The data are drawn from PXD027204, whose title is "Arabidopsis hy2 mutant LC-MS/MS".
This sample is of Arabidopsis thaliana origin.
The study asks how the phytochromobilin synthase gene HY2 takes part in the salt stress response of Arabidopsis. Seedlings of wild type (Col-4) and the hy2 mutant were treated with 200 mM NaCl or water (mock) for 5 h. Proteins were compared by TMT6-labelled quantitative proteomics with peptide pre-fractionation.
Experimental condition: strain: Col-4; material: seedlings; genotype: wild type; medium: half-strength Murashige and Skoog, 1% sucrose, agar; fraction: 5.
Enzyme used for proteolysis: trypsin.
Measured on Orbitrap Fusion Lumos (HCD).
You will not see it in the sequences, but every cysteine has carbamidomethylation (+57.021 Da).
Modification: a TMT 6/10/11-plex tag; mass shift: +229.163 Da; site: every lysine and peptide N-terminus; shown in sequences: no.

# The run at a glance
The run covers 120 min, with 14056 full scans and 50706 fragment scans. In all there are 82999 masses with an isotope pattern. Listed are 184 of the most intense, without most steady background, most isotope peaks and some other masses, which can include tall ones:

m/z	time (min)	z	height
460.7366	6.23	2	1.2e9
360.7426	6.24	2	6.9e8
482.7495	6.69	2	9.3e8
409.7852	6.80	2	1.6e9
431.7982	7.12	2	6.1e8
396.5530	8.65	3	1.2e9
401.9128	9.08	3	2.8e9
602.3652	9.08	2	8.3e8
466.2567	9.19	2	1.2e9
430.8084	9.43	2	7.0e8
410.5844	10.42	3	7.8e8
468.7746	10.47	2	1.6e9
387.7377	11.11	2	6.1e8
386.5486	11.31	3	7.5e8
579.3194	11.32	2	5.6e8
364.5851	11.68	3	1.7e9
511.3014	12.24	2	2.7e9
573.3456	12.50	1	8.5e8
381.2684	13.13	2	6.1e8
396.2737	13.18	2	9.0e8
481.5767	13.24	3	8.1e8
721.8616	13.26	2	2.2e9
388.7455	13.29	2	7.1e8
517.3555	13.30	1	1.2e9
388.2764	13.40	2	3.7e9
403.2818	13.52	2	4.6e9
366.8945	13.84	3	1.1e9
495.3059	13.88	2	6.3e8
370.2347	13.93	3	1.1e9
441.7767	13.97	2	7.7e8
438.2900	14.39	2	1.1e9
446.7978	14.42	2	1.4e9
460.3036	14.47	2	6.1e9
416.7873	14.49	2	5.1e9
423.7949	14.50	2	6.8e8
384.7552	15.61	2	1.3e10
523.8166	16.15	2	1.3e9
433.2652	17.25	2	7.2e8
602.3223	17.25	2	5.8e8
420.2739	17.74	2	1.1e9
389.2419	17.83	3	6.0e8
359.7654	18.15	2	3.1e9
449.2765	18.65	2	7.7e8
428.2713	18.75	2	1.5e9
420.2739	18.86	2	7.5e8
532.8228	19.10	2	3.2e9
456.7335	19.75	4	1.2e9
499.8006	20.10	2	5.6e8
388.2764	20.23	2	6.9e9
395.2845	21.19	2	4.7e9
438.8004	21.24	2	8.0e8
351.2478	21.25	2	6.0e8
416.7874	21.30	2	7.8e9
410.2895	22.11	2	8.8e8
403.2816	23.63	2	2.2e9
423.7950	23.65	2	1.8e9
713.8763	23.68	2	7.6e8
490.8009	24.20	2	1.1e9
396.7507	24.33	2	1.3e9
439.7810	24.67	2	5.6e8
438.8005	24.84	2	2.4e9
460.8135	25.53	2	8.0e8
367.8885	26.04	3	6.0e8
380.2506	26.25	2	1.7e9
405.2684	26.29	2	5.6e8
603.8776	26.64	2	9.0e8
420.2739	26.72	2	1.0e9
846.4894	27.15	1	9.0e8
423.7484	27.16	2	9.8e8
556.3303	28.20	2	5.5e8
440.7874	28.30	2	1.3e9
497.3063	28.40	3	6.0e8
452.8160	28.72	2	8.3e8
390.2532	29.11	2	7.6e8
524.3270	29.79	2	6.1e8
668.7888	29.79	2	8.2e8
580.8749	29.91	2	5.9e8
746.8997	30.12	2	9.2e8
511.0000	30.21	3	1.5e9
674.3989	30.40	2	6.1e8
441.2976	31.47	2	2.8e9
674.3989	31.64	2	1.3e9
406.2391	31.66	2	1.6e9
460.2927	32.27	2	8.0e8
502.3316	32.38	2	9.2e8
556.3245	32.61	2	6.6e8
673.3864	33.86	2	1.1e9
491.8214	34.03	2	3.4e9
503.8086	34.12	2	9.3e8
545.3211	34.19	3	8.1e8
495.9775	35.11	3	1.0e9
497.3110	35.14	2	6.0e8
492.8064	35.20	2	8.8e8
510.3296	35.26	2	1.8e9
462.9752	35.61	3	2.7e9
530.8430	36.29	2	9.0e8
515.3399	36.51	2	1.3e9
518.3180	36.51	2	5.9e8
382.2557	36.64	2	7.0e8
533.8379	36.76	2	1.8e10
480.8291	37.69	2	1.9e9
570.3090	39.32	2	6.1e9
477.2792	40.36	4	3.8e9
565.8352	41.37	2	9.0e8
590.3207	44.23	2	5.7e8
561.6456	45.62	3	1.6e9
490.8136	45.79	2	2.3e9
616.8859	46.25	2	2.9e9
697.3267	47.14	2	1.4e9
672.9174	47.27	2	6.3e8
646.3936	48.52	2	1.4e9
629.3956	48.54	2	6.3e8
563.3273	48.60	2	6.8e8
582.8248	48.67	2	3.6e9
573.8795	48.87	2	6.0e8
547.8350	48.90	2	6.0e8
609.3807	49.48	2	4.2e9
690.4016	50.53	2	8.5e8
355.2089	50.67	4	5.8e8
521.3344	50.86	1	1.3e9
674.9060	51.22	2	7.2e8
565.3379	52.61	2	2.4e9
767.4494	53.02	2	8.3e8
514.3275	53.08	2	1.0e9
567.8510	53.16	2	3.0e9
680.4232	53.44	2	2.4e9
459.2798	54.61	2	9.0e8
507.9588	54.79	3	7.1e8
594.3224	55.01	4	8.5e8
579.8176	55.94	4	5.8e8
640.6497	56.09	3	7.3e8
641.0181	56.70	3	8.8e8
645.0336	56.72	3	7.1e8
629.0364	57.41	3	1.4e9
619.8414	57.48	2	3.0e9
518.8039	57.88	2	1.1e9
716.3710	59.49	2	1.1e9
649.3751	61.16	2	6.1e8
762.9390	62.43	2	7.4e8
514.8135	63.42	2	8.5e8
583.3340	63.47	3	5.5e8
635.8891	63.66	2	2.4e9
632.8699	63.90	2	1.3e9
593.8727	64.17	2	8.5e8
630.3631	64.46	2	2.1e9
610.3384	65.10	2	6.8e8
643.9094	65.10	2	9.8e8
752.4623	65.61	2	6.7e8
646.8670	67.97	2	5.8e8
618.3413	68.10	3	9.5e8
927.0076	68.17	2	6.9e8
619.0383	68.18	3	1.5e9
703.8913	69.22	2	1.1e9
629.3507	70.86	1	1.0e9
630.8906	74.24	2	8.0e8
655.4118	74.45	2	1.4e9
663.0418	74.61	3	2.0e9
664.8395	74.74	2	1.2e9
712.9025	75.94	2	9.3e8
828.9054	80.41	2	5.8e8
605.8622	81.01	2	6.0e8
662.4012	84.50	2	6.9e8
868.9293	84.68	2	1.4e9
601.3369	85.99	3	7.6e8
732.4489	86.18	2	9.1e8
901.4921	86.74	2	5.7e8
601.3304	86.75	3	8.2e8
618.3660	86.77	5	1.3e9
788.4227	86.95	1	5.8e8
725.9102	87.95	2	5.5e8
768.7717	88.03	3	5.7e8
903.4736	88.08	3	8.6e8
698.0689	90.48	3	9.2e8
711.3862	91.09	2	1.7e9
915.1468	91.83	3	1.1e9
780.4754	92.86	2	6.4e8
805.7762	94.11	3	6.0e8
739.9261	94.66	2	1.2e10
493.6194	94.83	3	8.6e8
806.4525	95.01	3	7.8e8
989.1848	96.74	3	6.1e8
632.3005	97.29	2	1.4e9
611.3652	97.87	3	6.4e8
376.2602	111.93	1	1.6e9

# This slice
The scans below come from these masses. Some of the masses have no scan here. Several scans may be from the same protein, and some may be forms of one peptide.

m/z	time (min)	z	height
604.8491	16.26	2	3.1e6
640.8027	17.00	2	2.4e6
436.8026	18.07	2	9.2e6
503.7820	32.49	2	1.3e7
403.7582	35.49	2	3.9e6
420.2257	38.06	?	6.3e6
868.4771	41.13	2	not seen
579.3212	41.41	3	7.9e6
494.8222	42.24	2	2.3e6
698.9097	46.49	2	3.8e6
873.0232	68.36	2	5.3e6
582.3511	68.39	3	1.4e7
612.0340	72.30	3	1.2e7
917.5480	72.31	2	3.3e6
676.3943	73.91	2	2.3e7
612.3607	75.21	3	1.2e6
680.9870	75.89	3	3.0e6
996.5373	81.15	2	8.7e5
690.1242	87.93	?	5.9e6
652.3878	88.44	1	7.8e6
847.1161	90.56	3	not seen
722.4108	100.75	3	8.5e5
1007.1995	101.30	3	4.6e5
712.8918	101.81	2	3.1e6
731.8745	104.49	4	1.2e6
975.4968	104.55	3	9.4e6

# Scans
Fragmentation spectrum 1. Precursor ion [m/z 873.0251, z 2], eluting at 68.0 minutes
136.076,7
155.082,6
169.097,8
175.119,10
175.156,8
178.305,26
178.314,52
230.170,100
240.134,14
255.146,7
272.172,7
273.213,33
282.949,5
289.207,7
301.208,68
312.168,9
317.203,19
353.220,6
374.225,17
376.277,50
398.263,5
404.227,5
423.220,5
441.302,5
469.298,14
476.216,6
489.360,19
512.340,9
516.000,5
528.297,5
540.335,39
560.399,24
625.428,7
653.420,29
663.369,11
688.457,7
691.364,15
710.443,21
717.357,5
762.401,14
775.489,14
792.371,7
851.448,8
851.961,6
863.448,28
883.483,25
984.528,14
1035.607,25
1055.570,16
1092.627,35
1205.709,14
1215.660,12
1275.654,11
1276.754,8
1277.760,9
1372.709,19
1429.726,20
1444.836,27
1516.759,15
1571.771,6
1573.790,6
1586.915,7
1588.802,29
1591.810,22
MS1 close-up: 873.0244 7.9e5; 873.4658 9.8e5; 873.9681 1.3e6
Candidate: APAALGPYSQAIK
Est. probability: 0.99
Also possible: none found
Protein: Reactive Intermediate Deaminase A, chloroplastic (RIDA, Q94JQ4)
Fragment annotation: imm Y (136.076), int. GP (155.082), int. PA (169.097), whole tag (230.170), int. PAA (240.134), a1 (273.213), b1 (301.208), int. PAAL (353.220), y1 (376.277), b2 (398.263), a3 (441.302), b3 (469.298), int. PYSQ (476.216), y2 (489.360), a4 (512.340), b4 (540.335), y3 (560.399), a5 (625.428), b5 (653.420), y4 (688.457), b6 (710.443), y5 (775.489), y7 (1035.607), y8 (1092.627), y9 (1205.709), y10 (1276.754), y10 13C (1277.760), y12 (1444.836)
Another precursor seems to contribute: SGPGYATPLAAMAGPR [z=2] - y1 (175.119), y2 (272.172), b2 (374.225), b4 (528.297), b5 (691.364), b6 (762.401), b7 (863.448), y9 (883.483), y10 (984.528), y11 (1055.570), b11 (1215.660), y13 (1275.654), y14 (1372.709), y15 (1429.726)

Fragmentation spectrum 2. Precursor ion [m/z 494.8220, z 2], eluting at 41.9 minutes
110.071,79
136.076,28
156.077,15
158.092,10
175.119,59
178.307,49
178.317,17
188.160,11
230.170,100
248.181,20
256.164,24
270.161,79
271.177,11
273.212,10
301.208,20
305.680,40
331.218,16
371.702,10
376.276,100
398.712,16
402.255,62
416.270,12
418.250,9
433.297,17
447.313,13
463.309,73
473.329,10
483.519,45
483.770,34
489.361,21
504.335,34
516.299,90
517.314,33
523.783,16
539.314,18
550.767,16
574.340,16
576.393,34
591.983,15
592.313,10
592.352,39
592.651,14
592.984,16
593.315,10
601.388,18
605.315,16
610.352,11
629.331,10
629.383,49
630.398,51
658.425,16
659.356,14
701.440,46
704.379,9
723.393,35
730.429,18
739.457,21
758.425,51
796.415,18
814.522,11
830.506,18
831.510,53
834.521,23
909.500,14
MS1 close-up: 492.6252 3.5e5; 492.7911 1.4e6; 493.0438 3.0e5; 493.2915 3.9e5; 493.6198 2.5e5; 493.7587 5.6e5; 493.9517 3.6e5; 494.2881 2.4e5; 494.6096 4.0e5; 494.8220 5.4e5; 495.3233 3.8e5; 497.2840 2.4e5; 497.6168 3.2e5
Candidate: TSVIALR
Est. probability: 0.90
Also possible: none found
Protein: Protein RETICULATA-RELATED 2, chloroplastic (RER2, Q9C9Z3)
Fragment annotation: y1-NH3 (158.092), y1 (175.119), whole tag (230.170), y2-NH3 (271.177), b1 (331.218), b2 (418.250), b3 (517.314), b4 (630.398), y6 (658.425), b5 (701.440), b6 (814.522)
Another precursor seems to contribute: TAHAMYSLK [z=3] - y1 (376.276), b2 (402.255), y2 (489.361), b3 (539.314), y3 (576.393), b4 (610.352), y4 (739.457)

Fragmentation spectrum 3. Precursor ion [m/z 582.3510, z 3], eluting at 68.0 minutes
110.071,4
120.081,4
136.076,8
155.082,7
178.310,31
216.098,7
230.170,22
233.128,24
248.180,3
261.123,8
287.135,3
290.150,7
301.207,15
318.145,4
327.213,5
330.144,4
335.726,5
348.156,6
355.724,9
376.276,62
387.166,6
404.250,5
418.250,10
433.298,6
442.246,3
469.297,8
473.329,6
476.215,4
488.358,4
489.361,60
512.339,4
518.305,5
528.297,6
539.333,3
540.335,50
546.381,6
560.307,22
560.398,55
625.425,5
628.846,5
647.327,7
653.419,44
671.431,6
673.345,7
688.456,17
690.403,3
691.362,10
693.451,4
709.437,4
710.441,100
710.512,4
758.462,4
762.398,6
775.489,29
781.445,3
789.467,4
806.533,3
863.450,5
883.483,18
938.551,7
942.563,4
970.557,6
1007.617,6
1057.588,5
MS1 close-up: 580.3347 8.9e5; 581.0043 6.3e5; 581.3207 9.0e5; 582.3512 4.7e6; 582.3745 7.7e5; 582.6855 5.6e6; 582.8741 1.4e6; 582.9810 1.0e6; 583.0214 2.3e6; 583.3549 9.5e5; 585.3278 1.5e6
Same neutral mass as scan 1, at another charge and at about the same time. Shared peaks include that scan's b4, b5, b6, y1, y2, y3, y4 and y5.
Candidate: APAALGPYSQAIK
Est. probability: 0.99
Also possible: none found
Protein: Reactive Intermediate Deaminase A, chloroplastic (RIDA, Q94JQ4)
Fragment annotation: imm Y (136.076), int. GP (155.082), int. SQ (216.098), whole tag (230.170), int. PY-CO (233.128), int. PY (261.123), int. SQA (287.135), b1 (301.207), int. GPY (318.145), int. PYS-H2O (330.144), int. PYS (348.156), y1 (376.276), b3 (469.297), int. PYSQ (476.215), y2 (489.361), a4 (512.339), y7^2+ (518.305), b4 (540.335), y3 (560.398), a5 (625.425), b5 (653.419), y4-NH3 (671.431), y4 (688.456), b6 (710.441), y5-NH3 (758.462), y5 (775.489), y6 (938.551), a8 (942.563), b8 (970.557), b9 (1057.588)
Another precursor seems to contribute: SGPGYATPLAAMAGPR [z=3] - b4 (528.297), y7 (673.345), b5 (691.362), b6 (762.398), b7 (863.450), y9 (883.483)

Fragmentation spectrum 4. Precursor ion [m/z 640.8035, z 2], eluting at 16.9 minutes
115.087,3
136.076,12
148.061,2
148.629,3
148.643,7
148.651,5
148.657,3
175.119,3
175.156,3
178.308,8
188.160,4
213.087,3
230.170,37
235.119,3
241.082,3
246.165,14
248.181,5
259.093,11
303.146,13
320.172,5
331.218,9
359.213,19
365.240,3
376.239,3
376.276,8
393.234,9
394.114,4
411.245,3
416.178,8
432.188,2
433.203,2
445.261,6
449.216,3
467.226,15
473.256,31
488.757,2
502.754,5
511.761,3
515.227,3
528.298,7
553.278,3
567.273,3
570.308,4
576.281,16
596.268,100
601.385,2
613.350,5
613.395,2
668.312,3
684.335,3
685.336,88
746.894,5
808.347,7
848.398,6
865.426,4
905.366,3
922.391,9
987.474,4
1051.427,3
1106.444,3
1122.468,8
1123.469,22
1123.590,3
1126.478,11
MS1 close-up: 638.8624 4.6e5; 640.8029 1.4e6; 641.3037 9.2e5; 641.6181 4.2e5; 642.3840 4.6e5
Candidate: ENPDYREE
Est. probability: 0.99
Also possible: none found
Protein: 26S proteasome non-ATPase regulatory subunit 2 homolog A (RPN1A, Q9SIV2) (or a close relative)
Fragment annotation: imm Y (136.076), y1 (148.061), int. PD (213.087), whole tag (230.170), y2-H2O (259.093), int. YR (320.172), a1 (331.218), b1 (359.213), y3-NH3 (416.178), y3 (433.203), a2 (445.261), int. YRE (449.216), b2 (473.256), b6^2+ (502.754), b3-NH3 (553.278), b7^2+ (567.273), b3 (570.308), y4 (596.268), b4-NH3 (668.312), b4 (685.336), y6 (808.347), b5 (848.398), y7-NH3 (905.366), y7 (922.391), b6-NH3 (987.474)

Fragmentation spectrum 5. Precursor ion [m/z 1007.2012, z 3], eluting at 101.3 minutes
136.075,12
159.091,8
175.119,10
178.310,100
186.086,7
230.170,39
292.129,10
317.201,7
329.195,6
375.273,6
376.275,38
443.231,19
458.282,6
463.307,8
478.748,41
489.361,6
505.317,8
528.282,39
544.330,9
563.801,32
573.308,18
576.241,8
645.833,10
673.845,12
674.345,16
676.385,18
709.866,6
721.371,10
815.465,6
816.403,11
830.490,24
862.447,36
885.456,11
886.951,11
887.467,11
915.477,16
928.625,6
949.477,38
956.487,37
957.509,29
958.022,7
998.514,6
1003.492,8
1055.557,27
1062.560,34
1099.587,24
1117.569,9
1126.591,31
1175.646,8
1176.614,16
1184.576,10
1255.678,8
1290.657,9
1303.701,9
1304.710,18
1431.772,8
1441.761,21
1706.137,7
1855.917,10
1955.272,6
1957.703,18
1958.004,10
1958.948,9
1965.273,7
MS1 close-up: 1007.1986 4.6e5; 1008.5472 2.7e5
Candidate: SINPDEAVAYGAAVQGAILSGEGNEK selected as M+1
Est. probability: 0.90
Also possible: none found
Fragment annotation: imm Y (136.075), whole tag (230.170), int. AYG (292.129), b1 (317.201), y1 (376.275), y2 (505.317), b3 (544.330), y4 (676.385), y6 (862.447), b6 (885.456), y7 (949.477), b7 (956.487), b8 (1055.557), y8 (1062.560), b9 (1126.591), y9 (1175.646), y11 (1303.701), y11 13C (1304.710), y12 (1431.772)

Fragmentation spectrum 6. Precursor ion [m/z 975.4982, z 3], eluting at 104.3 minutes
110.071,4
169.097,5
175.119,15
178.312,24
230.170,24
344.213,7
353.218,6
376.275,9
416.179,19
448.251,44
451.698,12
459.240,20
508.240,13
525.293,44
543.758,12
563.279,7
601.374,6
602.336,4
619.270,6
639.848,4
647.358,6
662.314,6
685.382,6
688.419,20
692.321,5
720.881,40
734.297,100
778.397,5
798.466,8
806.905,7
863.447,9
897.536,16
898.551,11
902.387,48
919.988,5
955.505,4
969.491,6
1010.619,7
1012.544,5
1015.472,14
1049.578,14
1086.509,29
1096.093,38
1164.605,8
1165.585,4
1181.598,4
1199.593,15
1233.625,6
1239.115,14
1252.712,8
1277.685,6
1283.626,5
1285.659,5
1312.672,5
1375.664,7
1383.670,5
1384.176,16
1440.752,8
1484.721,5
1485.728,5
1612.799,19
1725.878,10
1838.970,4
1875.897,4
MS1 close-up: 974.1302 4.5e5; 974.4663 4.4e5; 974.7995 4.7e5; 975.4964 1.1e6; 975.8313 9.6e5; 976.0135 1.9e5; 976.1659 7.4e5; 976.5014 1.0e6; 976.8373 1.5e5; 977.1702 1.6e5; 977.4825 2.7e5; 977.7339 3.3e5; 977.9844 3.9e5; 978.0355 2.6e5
Candidate: NDCDPALALLGDYIDKEDSSVR
Est. probability: 0.99
Also possible: none found
Protein: 26S proteasome non-ATPase regulatory subunit 2 homolog A (RPN1A, Q9SIV2)
Fragment annotation: int. PA (169.097), y1 (175.119), whole tag (230.170), b1 (344.213), int. PALA (353.218), y4 (448.251), b2 (459.240), y7^2+ (525.293), y5 (563.279), int. DKE (602.336), b3 (619.270), y6 (692.321), y10^2+ (720.881), b4 (734.297), y11^2+ (778.397), y12^2+ (806.905), y13^2+ (863.447), b6 (902.387), y14^2+ (919.988), y15^2+ (955.505), precursor-H2O^3+ (969.491), b7 (1015.472), y7 (1049.578), b8 (1086.509), y18^2+ (1096.093), y8 (1164.605), b17^2+ (1181.598), b9 (1199.593), y20^2+ (1233.625), b18^2+ (1239.115), y9 (1277.685), b10 (1312.672), y10 (1440.752), b12 (1484.721), b12 13C (1485.728), y12 (1612.799), y13 (1725.878), y14 (1838.970), b15 (1875.897)

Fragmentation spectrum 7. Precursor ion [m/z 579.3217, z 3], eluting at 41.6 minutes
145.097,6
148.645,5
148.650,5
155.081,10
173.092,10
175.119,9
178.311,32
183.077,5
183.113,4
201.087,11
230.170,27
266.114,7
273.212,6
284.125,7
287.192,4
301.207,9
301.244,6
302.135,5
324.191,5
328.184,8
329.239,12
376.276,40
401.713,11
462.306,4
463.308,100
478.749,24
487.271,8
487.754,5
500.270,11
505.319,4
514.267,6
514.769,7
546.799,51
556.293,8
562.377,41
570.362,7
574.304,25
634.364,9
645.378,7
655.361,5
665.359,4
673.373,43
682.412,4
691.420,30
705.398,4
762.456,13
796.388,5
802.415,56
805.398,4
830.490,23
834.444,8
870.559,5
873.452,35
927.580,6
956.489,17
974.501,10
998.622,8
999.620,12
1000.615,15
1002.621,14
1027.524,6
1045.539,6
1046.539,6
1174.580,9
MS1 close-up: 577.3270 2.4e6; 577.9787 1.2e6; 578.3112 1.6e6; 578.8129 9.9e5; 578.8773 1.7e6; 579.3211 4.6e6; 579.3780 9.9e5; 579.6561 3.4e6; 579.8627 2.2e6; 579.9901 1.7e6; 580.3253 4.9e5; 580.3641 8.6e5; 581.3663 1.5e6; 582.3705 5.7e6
Candidate: QESVEATAEVSK
Est. probability: 0.99
Also possible: none found
Protein: 26S proteasome non-ATPase regulatory subunit 2 homolog A (RPN1A, Q9SIV2) (or a close relative)
Fragment annotation: int. AT-CO (145.097), int. AT-H2O (155.081), int. AT (173.092), int. EA-H2O (183.077), int. EA (201.087), whole tag (230.170), int. EAT-H2O (284.125), int. EAT (302.135), y1 (376.276), y2 (463.308), b2 (487.271), b3-H2O (556.293), y3 (562.377), b3 (574.304), a4 (645.378), b4-H2O (655.361), b4 (673.373), y4 (691.420), y5 (762.456), b5 (802.415), b6 (873.452), b7-H2O (956.489), b7 (974.501), b8-H2O (1027.524), b8 (1045.539), b8 13C (1046.539), b9 (1174.580)

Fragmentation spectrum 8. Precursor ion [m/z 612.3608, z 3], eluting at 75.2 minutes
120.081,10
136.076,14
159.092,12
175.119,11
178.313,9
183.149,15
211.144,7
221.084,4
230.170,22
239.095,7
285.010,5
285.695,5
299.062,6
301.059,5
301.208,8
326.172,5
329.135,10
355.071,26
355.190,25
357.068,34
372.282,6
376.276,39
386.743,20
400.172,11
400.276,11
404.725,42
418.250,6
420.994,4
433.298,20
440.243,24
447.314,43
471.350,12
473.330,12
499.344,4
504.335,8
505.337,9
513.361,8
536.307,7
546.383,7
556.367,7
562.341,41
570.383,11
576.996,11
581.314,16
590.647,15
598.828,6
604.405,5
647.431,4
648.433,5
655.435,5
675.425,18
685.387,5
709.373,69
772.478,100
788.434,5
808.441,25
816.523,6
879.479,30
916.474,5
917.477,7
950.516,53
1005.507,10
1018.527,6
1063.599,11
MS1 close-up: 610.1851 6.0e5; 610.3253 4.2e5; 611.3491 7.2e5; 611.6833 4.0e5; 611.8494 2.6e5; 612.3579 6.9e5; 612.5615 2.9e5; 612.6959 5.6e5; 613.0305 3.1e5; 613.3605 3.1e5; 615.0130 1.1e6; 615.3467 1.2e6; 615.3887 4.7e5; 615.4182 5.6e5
Candidate: STYQVAALPLN[Deamidated]AK
Est. probability: 0.99
Also possible: none found
Protein: Reactive Intermediate Deaminase A, chloroplastic (RIDA, Q94JQ4)
Fragment annotation: imm Y (136.076), int. LP-CO (183.149), int. LP (211.144), whole tag (230.170), int. PLN[Deamidated] (326.172), y1 (376.276), y5^2+ (386.743), b2 (418.250), y2 (447.314), y3 (562.341), b3 (581.314), y4 (675.425), b4 (709.373), y5 (772.478), b5 (808.441), b6 (879.479), b7 (950.516), b8 (1063.599)

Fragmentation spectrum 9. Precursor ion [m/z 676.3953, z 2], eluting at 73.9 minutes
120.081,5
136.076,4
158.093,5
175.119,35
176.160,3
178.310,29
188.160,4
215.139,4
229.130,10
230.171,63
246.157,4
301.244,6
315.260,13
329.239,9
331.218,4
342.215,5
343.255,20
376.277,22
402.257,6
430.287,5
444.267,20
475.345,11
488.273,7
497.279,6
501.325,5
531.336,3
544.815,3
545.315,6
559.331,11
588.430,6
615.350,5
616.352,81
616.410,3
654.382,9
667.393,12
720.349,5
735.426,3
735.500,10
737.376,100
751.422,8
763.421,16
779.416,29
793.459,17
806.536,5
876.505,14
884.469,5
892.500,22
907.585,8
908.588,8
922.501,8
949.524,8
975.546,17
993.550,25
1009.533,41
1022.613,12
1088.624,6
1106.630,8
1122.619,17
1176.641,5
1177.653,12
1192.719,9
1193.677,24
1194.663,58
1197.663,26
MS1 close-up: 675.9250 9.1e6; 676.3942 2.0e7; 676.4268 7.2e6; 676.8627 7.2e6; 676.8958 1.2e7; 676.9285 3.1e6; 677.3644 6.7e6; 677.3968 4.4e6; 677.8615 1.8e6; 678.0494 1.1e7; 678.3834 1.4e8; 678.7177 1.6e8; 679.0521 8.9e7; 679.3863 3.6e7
Candidate: LSEGYLTLAR
Est. probability: 0.99
Also possible: none found
Protein: 26S proteasome non-ATPase regulatory subunit 2 homolog A (RPN1A, Q9SIV2) (or a close relative)
Fragment annotation: imm Y (136.076), y1-NH3 (158.093), y1 (175.119), int. LT (215.139), y2-NH3 (229.130), whole tag (230.171), y2 (246.157), a1 (315.260), y3-NH3 (342.215), b1 (343.255), b2 (430.287), a3 (531.336), b3 (559.331), b4 (616.352), precursor-H2O^2+ (667.393), a5 (751.422), b5 (779.416), y7 (793.459), b6 (892.500), y8 (922.501), b7-H2O (975.546), b7 (993.550), y9 (1009.533), b8-H2O (1088.624), b8 (1106.630)
Another precursor seems to contribute: VDTAFIVK [z=2] - y1 (376.277), b2 (444.267), y2 (475.345), b3 (545.315), y3 (588.430), y4 (735.500), b5 (763.421), y5 (806.536), b6 (876.505), y6 (907.585), y7 (1022.613)

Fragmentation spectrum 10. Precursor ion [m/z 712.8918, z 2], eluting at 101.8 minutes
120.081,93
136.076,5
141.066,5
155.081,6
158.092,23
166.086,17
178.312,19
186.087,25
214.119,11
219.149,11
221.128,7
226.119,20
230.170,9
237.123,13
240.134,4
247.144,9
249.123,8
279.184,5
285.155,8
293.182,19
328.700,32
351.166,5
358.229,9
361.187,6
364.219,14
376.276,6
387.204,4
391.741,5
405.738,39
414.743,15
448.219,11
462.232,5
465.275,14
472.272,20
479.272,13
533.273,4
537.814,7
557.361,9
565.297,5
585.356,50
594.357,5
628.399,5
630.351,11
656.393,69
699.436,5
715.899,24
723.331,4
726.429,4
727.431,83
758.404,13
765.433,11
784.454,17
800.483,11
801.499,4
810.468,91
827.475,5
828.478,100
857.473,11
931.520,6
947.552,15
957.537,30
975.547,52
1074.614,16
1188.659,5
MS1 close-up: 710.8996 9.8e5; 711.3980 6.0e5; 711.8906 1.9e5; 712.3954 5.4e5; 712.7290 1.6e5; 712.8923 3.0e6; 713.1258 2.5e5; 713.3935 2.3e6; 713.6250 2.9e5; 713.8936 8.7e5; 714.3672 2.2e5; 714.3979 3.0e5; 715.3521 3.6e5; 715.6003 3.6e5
Candidate: QNLAATFVNAF
Est. probability: 0.99
Also possible: none found
Protein: 26S proteasome non-ATPase regulatory subunit 2 homolog A (RPN1A, Q9SIV2)
Fragment annotation: imm F (120.081), int. NA-CO (158.092), y1 (166.086), int. NA (186.087), int. VN (214.119), int. FV-CO (219.149), int. TF-CO (221.128), whole tag (230.170), y2 (237.123), int. FV (247.144), int. TF (249.123), int. VNA (285.155), y3 (351.166), b1 (358.229), int. FVN (361.187), int. TFVN (462.232), b2 (472.272), a3 (557.361), b3 (585.356), a4 (628.399), b4 (656.393), a5 (699.436), b5 (727.431), a6 (800.483), b6-H2O (810.468), b6 (828.478), a7 (947.552), b7-H2O (957.537), b7 (975.547), b8 (1074.614), b9 (1188.659)

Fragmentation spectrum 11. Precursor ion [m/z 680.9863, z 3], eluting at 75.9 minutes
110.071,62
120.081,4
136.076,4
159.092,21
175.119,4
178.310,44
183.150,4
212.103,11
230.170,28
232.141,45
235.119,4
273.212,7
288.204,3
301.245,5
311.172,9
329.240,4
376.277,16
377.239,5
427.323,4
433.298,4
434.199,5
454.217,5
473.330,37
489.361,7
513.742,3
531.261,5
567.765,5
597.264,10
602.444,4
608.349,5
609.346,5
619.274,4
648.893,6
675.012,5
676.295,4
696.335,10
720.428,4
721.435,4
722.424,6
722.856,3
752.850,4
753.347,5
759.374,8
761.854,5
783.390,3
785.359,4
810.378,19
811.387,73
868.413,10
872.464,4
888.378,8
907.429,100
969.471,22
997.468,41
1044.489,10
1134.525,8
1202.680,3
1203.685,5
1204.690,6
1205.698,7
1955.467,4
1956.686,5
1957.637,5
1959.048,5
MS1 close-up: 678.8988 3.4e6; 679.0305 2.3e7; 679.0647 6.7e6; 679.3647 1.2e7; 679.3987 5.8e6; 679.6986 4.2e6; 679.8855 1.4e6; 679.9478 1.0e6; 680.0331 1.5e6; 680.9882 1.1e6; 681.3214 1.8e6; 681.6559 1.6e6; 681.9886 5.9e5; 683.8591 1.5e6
Candidate: FTSDMWHPNVYSDGR
Est. probability: 0.99
Also possible: none found
Protein: Ubiquitin-conjugating enzyme E2 7 (UBC7, Q42540)
Fragment annotation: imm H (110.071), imm F (120.081), imm Y (136.076), imm W (159.092), y1 (175.119), int. PN (212.103), whole tag (230.170), y2 (232.141), int. HP (235.119), int. PNV (311.172), b1 (377.239), y4 (434.199), y8^2+ (454.217), y9-H2O^2+ (513.742), b7^2+ (567.765), y5 (597.264), int. PNVYSD (676.295), y6 (696.335), b10^2+ (722.856), a5 (783.390), y7 (810.378), b5 (811.387), y8 (907.429), a6 (969.471), b6 (997.468), y9 (1044.489), b7 (1134.525)
Another precursor seems to contribute: DEGIDLLK [z=2] - y1 (376.277), y2 (489.361), b3 (531.261), y3 (602.444), b5 (759.374), b6 (872.464)

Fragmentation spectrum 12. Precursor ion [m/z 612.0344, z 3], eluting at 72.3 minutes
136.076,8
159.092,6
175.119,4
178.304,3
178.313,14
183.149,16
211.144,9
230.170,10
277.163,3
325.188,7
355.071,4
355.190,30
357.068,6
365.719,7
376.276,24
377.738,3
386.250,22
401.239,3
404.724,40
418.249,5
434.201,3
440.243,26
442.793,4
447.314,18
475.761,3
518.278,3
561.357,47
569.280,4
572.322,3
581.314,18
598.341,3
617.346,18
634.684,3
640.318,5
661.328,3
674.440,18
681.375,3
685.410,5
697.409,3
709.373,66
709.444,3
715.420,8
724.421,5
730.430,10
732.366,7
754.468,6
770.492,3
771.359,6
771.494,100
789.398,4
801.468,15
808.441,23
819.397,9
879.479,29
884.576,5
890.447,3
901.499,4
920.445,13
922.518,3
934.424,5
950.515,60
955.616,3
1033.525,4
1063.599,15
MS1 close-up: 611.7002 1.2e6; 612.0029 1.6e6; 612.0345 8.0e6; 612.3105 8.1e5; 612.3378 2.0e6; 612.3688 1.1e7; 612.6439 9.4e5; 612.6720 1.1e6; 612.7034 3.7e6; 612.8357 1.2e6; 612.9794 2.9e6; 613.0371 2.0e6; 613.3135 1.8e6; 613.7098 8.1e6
Compared with scan 8, this peptide measures about 0.98 Da lighter. The peaks in common include that scan's b3, b4, b5, b6, b7, b8, y1 and y2. Shifted by that mass, divided by the ion's charge: scan 8's y3 to 561.357, y4 to 674.440, y5 to 771.494, y5^2+ to 386.250.
Candidate: STYQVAALPLNAK
Est. probability: 0.99
Also possible: none found
Protein: Reactive Intermediate Deaminase A, chloroplastic (RIDA, Q94JQ4)
Fragment annotation: imm Y (136.076), int. LP-CO (183.149), int. LP (211.144), whole tag (230.170), int. PLN (325.188), y1 (376.276), y5-NH3^2+ (377.738), y5^2+ (386.250), b2 (418.249), y6^2+ (442.793), y2 (447.314), y3 (561.357), b3 (581.314), y4 (674.440), a4 (681.375), b4 (709.373), y5-NH3 (754.468), y5 (771.494), b5 (808.441), b6 (879.479), y6 (884.576), a7 (922.518), b7 (950.515), y7 (955.616), b8 (1063.599)

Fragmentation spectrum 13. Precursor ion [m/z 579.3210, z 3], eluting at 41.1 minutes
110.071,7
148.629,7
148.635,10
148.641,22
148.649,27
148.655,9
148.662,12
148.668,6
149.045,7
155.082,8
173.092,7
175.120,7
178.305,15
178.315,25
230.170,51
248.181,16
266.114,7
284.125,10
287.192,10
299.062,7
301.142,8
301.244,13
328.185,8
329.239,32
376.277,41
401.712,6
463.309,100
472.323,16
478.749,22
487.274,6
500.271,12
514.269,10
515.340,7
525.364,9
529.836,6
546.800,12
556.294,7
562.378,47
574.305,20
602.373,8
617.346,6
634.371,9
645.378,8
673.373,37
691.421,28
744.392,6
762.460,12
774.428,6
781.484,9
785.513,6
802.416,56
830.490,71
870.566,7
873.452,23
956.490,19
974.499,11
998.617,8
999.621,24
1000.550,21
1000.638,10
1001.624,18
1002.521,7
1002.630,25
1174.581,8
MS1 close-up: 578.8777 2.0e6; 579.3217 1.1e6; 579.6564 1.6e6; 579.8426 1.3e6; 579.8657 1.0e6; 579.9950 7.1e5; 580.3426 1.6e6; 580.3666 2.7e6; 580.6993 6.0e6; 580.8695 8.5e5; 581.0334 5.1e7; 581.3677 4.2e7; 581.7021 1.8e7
Same precursor as scan 7. Shared peaks include scan 7's b6, b7, b9, y1, y2, y3, y4 and y5.
Candidate: QESVEATAEVSK
Est. probability: 0.99
Also possible: none found
Protein: 26S proteasome non-ATPase regulatory subunit 2 homolog A (RPN1A, Q9SIV2) (or a close relative)
Fragment annotation: whole tag (230.170), y1 (376.277), y2 (463.309), b2 (487.274), b3-H2O (556.294), y3 (562.378), b3 (574.305), a4 (645.378), b4 (673.373), y4 (691.421), y5 (762.460), b5 (802.416), b6 (873.452), b7-H2O (956.490), b7 (974.499), b9 (1174.581)

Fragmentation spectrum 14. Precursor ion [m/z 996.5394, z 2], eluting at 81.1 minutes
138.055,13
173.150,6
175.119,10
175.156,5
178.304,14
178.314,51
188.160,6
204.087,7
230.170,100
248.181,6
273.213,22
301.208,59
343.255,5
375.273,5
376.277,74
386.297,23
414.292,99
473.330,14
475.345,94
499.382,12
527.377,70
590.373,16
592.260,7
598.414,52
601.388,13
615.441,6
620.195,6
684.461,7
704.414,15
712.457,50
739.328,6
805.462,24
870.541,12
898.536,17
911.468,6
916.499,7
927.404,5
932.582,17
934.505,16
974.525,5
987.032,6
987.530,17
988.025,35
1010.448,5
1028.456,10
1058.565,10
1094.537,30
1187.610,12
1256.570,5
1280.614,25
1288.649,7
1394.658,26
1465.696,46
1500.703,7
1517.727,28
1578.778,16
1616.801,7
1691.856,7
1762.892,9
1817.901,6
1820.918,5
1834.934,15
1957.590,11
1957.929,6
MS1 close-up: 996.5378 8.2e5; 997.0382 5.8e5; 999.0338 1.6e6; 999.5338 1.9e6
Candidate: ALIANWCETNDVK
Est. probability: 0.99
Also possible: none found
Protein: U-box domain-containing protein 4 (PUB4, O22193)
Fragment annotation: whole tag (230.170), a1 (273.213), b1 (301.208), y1 (376.277), a2 (386.297), b2 (414.292), y2 (475.345), a3 (499.382), b3 (527.377), y3 (590.373), b4 (598.414), a5 (684.461), y4 (704.414), b5 (712.457), y5 (805.462), a6 (870.541), b6 (898.536), y6-H2O (916.499), y6 (934.505), precursor-H2O^2+ (987.530), precursor-NH3^2+ (988.025), b7 (1058.565), y7 (1094.537), b8 (1187.610), y8 (1280.614), b9 (1288.649), y9 (1394.658), y10 (1465.696), b11-NH3 (1500.703), b11 (1517.727), y11 (1578.778), b12 (1616.801), y12 (1691.856)

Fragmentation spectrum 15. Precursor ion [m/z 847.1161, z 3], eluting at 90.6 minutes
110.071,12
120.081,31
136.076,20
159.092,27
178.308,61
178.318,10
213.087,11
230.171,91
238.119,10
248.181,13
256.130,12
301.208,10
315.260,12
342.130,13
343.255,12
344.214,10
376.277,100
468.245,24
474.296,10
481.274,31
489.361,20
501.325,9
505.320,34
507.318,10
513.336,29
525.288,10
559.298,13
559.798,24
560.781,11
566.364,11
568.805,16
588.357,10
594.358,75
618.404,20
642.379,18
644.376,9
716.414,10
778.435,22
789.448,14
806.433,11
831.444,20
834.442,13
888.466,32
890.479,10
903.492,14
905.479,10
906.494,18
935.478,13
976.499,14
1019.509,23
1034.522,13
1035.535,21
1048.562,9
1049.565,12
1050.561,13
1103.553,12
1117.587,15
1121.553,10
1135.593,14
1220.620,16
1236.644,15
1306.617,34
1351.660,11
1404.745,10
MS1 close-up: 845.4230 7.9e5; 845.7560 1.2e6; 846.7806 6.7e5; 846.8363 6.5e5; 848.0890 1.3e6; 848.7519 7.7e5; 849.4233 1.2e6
Candidate: NHLPDELSPASLEQCLEK selected as M+1
Est. probability: 0.99
Also possible: none found
Protein: U-box domain-containing protein 4 (PUB4, O22193)
Fragment annotation: imm H (110.071), int. PD (213.087), whole tag (230.171), int. SPA-H2O (238.119), int. SPA (256.130), int. PDE (342.130), b1 (344.214), y1 (376.277), b6^2+ (468.245), b2 (481.274), y2 (505.320), b8-H2O^2+ (559.298), b8-H2O^2+ 13C (559.798), a3 (566.364), b3 (594.358), y3 (618.404), y4 (778.435), b5 (806.433), y5 (906.494), b6 (935.478), y6 (1035.535), b7 (1048.562), b7 13C (1049.565), b7 13C2 (1050.561), b8-H2O (1117.587), b8 (1135.593)

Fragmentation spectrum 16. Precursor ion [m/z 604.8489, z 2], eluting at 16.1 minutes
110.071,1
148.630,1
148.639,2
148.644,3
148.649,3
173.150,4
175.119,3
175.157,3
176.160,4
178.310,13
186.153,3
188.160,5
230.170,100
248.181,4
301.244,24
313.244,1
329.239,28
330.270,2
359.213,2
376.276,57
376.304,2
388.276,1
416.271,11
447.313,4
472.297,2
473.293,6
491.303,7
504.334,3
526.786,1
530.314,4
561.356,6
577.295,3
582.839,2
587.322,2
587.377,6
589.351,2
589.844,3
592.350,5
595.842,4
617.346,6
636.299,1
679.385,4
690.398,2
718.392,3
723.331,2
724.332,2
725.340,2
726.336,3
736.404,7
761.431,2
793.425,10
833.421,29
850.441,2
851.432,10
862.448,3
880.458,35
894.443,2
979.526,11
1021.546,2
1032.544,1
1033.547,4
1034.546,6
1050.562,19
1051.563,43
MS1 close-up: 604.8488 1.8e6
Candidate: VSGGSTDK
Est. probability: 0.99
Also possible: none found
Protein: IAA-alanine resistance protein 1 (IAR1, Q9M647)
Fragment annotation: whole tag (230.170), a1 (301.244), b1 (329.239), y1 (376.276), a2 (388.276), b2 (416.271), b3 (473.293), y2 (491.303), b4 (530.314), a5 (589.351), y3 (592.350), precursor-H2O^2+ (595.842), b5 (617.346), y4 (679.385), a6 (690.398), b6 (718.392), y5 (736.404), y6 (793.425), b7 (833.421), y7-H2O (862.448), y7 (880.458)

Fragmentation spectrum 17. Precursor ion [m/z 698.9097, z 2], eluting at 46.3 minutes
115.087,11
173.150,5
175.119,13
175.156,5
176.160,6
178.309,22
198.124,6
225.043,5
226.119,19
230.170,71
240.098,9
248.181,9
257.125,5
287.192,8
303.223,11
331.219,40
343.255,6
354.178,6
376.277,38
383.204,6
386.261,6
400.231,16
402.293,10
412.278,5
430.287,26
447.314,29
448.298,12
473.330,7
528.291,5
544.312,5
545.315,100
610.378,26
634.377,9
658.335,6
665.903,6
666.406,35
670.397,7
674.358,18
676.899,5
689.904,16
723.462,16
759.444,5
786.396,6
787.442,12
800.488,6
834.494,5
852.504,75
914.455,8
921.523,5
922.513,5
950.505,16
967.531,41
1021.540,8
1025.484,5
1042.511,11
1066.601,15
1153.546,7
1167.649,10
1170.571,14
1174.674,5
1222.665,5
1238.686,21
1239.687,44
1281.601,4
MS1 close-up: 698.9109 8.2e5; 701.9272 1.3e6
Candidate: TVN[Deamidated]EIYAK
Est. probability: 0.99
Also possible: none found
Protein: Reactive Intermediate Deaminase A, chloroplastic (RIDA, Q94JQ4)
Fragment annotation: whole tag (230.170), a1 (303.223), b1 (331.219), y1 (376.277), a2 (402.293), b2-H2O (412.278), b2 (430.287), y2 (447.314), b3-NH3 (528.291), b3 (545.315), y3 (610.378), b4 (674.358), precursor-H2O^2+ (689.904), y4 (723.462), a5 (759.444), b5 (787.442), y5-H2O (834.494), y5 (852.504), a6 (922.513), b6 (950.505), y6 (967.531), b7 (1021.540), y7 (1066.601)

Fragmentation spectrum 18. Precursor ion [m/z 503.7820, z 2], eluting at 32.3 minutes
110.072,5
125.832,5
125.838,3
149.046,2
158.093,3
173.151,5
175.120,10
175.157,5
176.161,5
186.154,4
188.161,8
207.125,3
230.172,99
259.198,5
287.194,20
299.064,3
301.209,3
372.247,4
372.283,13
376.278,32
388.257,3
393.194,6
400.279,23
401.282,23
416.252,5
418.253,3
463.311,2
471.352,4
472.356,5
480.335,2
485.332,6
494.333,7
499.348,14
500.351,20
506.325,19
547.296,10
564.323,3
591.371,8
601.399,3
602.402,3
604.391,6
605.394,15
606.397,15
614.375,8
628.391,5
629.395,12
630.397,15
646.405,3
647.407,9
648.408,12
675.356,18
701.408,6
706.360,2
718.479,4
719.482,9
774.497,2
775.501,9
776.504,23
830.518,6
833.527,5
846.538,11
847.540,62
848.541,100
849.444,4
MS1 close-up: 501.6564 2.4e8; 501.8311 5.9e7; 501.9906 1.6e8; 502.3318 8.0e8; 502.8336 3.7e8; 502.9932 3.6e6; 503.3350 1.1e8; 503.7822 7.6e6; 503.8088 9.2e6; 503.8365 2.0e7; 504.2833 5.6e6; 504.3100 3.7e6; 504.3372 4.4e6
Candidate: AALESMR
Est. probability: 0.90
Also possible: none found
Protein: 26S proteasome non-ATPase regulatory subunit 2 homolog A (RPN1A, Q9SIV2)
Fragment annotation: y1-NH3 (158.093), y1 (175.120), whole tag (230.172), b1 (301.209), b2 (372.247), y3 (393.194), b3 (485.332), b4 (614.375), b5 (701.408), y6 (706.360)

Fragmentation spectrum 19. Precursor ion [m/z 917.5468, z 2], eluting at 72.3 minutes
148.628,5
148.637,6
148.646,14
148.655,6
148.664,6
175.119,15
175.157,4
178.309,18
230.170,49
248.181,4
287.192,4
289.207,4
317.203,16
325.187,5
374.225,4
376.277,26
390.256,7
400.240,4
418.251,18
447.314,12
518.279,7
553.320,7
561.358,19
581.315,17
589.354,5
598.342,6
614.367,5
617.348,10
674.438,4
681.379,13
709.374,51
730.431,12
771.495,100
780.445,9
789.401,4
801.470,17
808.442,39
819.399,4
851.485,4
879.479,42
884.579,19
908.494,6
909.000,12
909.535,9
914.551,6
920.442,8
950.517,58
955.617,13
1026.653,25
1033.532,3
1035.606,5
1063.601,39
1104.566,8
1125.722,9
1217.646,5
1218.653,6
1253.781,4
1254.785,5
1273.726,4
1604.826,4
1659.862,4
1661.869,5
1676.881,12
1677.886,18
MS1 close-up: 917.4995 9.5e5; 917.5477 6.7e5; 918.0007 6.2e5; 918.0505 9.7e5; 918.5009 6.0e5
The same neutral mass as scan 12, at another charge and at about the same time. Shared peaks include scan 12's b8, y1, y2, y3, y4, y5, y6 and y7.
Candidate: STYQVAALPLNAK
Est. probability: 0.99
Also possible: none found
Protein: Reactive Intermediate Deaminase A, chloroplastic (RIDA, Q94JQ4)
Fragment annotation: whole tag (230.170), a1 (289.207), b1 (317.203), int. PLN (325.187), y1 (376.277), a2 (390.256), b2-H2O (400.240), b2 (418.251), y2 (447.314), a3 (553.320), y3 (561.358), b3 (581.315), y4 (674.438), a4 (681.379), b4 (709.374), y5 (771.495), a5 (780.445), b5 (808.442), a6 (851.485), b6 (879.479), y6 (884.579), b7 (950.517), y7 (955.617), y8 (1026.653), a8 (1035.606), b8 (1063.601), y9 (1125.722), y10 (1253.781), y10 13C (1254.785)
Another precursor seems to contribute: GSGSVLALTSANLSGDR [z=2] - y1 (175.119), b2 (374.225), b4 (518.279), b5 (617.348), b6 (730.431), b7 (801.470), y8 (819.399), b8 (914.551), y9 (920.442), y10 (1033.532), y11 (1104.566), y12 (1217.646)

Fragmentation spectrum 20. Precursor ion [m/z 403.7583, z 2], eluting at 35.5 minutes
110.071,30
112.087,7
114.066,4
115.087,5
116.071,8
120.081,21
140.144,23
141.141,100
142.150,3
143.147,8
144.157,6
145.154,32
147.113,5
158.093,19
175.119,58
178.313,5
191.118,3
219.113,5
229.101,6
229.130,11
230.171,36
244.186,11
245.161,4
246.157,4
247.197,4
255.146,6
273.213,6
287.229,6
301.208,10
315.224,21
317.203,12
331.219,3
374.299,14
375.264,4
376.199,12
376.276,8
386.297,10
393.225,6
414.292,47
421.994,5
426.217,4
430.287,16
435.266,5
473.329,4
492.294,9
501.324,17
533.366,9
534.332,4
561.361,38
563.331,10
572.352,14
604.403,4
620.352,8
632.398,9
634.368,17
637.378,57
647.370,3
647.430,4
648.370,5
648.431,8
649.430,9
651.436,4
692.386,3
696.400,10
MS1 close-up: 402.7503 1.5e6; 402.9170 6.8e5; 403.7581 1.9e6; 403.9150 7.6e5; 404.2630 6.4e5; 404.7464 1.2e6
Candidate: unknown

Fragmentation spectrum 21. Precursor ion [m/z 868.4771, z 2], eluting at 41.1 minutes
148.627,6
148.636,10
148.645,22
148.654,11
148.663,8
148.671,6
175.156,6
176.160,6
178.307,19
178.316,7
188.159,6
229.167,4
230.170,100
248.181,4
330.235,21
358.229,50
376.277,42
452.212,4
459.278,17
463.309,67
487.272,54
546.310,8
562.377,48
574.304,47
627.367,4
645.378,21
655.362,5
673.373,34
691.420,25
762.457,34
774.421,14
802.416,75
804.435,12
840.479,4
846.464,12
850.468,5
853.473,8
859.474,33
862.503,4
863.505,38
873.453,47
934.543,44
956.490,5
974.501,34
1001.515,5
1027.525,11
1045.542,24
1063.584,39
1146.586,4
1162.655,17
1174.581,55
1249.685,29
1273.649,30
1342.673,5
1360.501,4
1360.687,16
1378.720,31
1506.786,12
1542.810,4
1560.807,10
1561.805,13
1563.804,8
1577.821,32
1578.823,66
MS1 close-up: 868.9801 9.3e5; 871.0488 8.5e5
The same neutral mass as scan 13, at another charge and at about the same time. Shared peaks include scan 13's b6, b7, b9, y1, y2, y3, y4 and y5.
Candidate: QESVEATAEVSK
Est. probability: 0.99
Also possible: none found
Protein: 26S proteasome non-ATPase regulatory subunit 2 homolog A (RPN1A, Q9SIV2) (or a close relative)
Fragment annotation: whole tag (230.170), a1 (330.235), b1 (358.229), y1 (376.277), a2 (459.278), y2 (463.309), b2 (487.272), a3 (546.310), y3 (562.377), b3 (574.304), a4 (645.378), b4-H2O (655.362), b4 (673.373), y4 (691.420), y5 (762.457), a5 (774.421), b5 (802.416), precursor-H2O^2+ (859.474), y6 (863.505), b6 (873.453), y7 (934.543), b7-H2O (956.490), b7 (974.501), b8-H2O (1027.525), b8 (1045.542), y8 (1063.584), a9 (1146.586), y9 (1162.655), b9 (1174.581), y10 (1249.685), b10 (1273.649), b11-H2O (1342.673), b11 (1360.687), y11 (1378.720)

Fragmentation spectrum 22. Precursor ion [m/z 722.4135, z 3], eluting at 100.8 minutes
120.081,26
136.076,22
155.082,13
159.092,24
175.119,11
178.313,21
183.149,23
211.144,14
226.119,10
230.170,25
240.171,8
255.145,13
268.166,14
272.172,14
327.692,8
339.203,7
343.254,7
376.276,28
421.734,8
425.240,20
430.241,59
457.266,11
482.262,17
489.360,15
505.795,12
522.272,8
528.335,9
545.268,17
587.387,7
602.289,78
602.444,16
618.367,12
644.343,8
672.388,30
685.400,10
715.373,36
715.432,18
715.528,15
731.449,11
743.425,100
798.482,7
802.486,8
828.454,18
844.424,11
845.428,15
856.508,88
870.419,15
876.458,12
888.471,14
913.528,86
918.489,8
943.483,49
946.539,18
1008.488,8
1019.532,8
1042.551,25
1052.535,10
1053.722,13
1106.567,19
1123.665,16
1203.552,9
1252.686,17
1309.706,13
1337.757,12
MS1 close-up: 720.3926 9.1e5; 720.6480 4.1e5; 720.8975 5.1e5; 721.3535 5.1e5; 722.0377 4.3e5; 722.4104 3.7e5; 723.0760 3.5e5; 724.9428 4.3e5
Candidate: IGQSGAIGPLVDLLGN[Deamidated]GTPR
Est. probability: 0.99
Also possible: none found
Protein: U-box domain-containing protein 4 (PUB4, O22193)
Fragment annotation: int. GP (155.082), y1 (175.119), int. PL-CO (183.149), int. PL (211.144), whole tag (230.170), y2-NH3 (255.145), int. IGP (268.166), y2 (272.172), int. AIGP (339.203), b1 (343.254), int. PLVD (425.240), y4 (430.241), b3 (528.335), y5 (545.268), y6 (602.289), b5 (672.388), y7 (715.373), a6 (715.432), b6 (743.425), y8 (828.454), b7 (856.508), b8 (913.528), y9 (943.483), y10 (1042.551), b10 (1123.665), y12 (1252.686), y13 (1309.706), b12 (1337.757)

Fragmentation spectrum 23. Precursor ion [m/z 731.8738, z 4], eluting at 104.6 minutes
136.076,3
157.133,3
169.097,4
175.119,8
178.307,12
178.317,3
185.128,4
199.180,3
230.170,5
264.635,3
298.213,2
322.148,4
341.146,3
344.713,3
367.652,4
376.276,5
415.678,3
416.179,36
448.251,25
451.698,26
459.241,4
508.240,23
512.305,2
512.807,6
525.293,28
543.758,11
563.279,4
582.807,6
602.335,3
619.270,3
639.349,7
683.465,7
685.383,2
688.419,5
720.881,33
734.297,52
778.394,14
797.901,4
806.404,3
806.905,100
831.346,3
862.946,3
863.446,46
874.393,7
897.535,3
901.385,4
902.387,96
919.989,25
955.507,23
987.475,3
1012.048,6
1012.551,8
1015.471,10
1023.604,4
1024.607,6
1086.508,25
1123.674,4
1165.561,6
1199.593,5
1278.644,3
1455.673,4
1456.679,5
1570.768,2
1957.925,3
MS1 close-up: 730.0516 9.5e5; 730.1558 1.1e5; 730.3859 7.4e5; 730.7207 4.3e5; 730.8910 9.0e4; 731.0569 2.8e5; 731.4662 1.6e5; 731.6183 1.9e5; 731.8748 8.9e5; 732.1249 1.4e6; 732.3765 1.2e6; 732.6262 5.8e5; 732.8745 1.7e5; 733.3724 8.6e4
Same neutral mass as scan 6, at another charge and at about the same time. Recurring here: that scan's y5, y7^2+, y10^2+, y11^2+, y12^2+, y13^2+, y14^2+ and y15^2+.
Candidate: NDCDPALALLGDYIDKEDSSVR
Est. probability: 0.99
Also possible: none found
Protein: 26S proteasome non-ATPase regulatory subunit 2 homolog A (RPN1A, Q9SIV2)
Fragment annotation: imm Y (136.076), int. AL-CO (157.133), int. PA (169.097), y1 (175.119), int. AL (185.128), whole tag (230.170), int. LAL (298.213), y4 (448.251), b2 (459.241), y7^2+ (525.293), y5 (563.279), y8^2+ (582.807), int. DKE (602.335), b3 (619.270), y9^2+ (639.349), y10^2+ (720.881), b4 (734.297), y11^2+ (778.394), y12-H2O^2+ (797.901), y12^2+ (806.905), b5 (831.346), y13^2+ (863.446), a6 (874.393), b6 (902.387), y14^2+ (919.989), y15^2+ (955.507), a7 (987.475), y16^2+ (1012.048), y16^2+ 13C (1012.551), b7 (1015.471), b8 (1086.508), b9 (1199.593)

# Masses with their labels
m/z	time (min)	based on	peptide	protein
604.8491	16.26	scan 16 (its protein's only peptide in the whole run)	VSGGSTDK	IAR1 (rests on one peptide)
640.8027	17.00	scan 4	ENPDYREE	RPN1A (or a close relative)
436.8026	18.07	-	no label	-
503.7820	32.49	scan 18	AALESMR	RPN1A
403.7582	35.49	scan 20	no label	-
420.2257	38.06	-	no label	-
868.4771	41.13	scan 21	QESVEATAEVSK	RPN1A (or a close relative)
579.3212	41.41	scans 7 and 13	QESVEATAEVSK	RPN1A (or a close relative)
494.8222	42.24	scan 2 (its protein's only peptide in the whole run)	TSVIALR	RER2 (rests on one peptide)
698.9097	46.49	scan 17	TVN[Deamidated]EIYAK	RIDA
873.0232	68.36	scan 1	APAALGPYSQAIK	RIDA
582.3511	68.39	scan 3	APAALGPYSQAIK	RIDA
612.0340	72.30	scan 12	STYQVAALPLNAK	RIDA
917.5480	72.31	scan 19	STYQVAALPLNAK	RIDA
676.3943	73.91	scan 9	LSEGYLTLAR	RPN1A (or a close relative)
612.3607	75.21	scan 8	STYQVAALPLN[Deamidated]AK	RIDA
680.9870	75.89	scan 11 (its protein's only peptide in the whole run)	FTSDMWHPNVYSDGR	UBC7 (rests on one peptide)
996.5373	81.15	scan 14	ALIANWCETNDVK	PUB4
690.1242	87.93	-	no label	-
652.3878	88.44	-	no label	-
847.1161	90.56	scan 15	NHLPDELSPASLEQCLEK selected as M+1	PUB4
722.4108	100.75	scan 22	IGQSGAIGPLVDLLGN[Deamidated]GTPR	PUB4
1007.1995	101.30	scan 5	SINPDEAVAYGAAVQGAILSGEGNEK selected as M+1	-
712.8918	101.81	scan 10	QNLAATFVNAF	RPN1A
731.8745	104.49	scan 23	NDCDPALALLGDYIDKEDSSVR	RPN1A
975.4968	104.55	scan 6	NDCDPALALLGDYIDKEDSSVR	RPN1A

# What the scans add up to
- Scans 1, 3, 8, 12, 17 and 19: 3 peptides of Reactive Intermediate Deaminase A, chloroplastic (RIDA, Q94JQ4). These scans cover residues 72-84, 149-156 and 166-178 of its 187 residues.
- Scans 4, 6, 7, 9, 10, 13, 18, 21 and 23: 6 peptides of 26S proteasome non-ATPase regulatory subunit 2 homolog A (RPN1A, Q9SIV2). These scans cover residues 67-73, 325-334, 368-378, 462-483, 575-586 and 884-891 of its 891 residues. 3 of the peptides could also come from a close relative.
- Scans 14, 15 and 22: 3 peptides of U-box domain-containing protein 4 (PUB4, O22193). These scans cover residues 114-131, 291-303 and 661-680 of its 826 residues.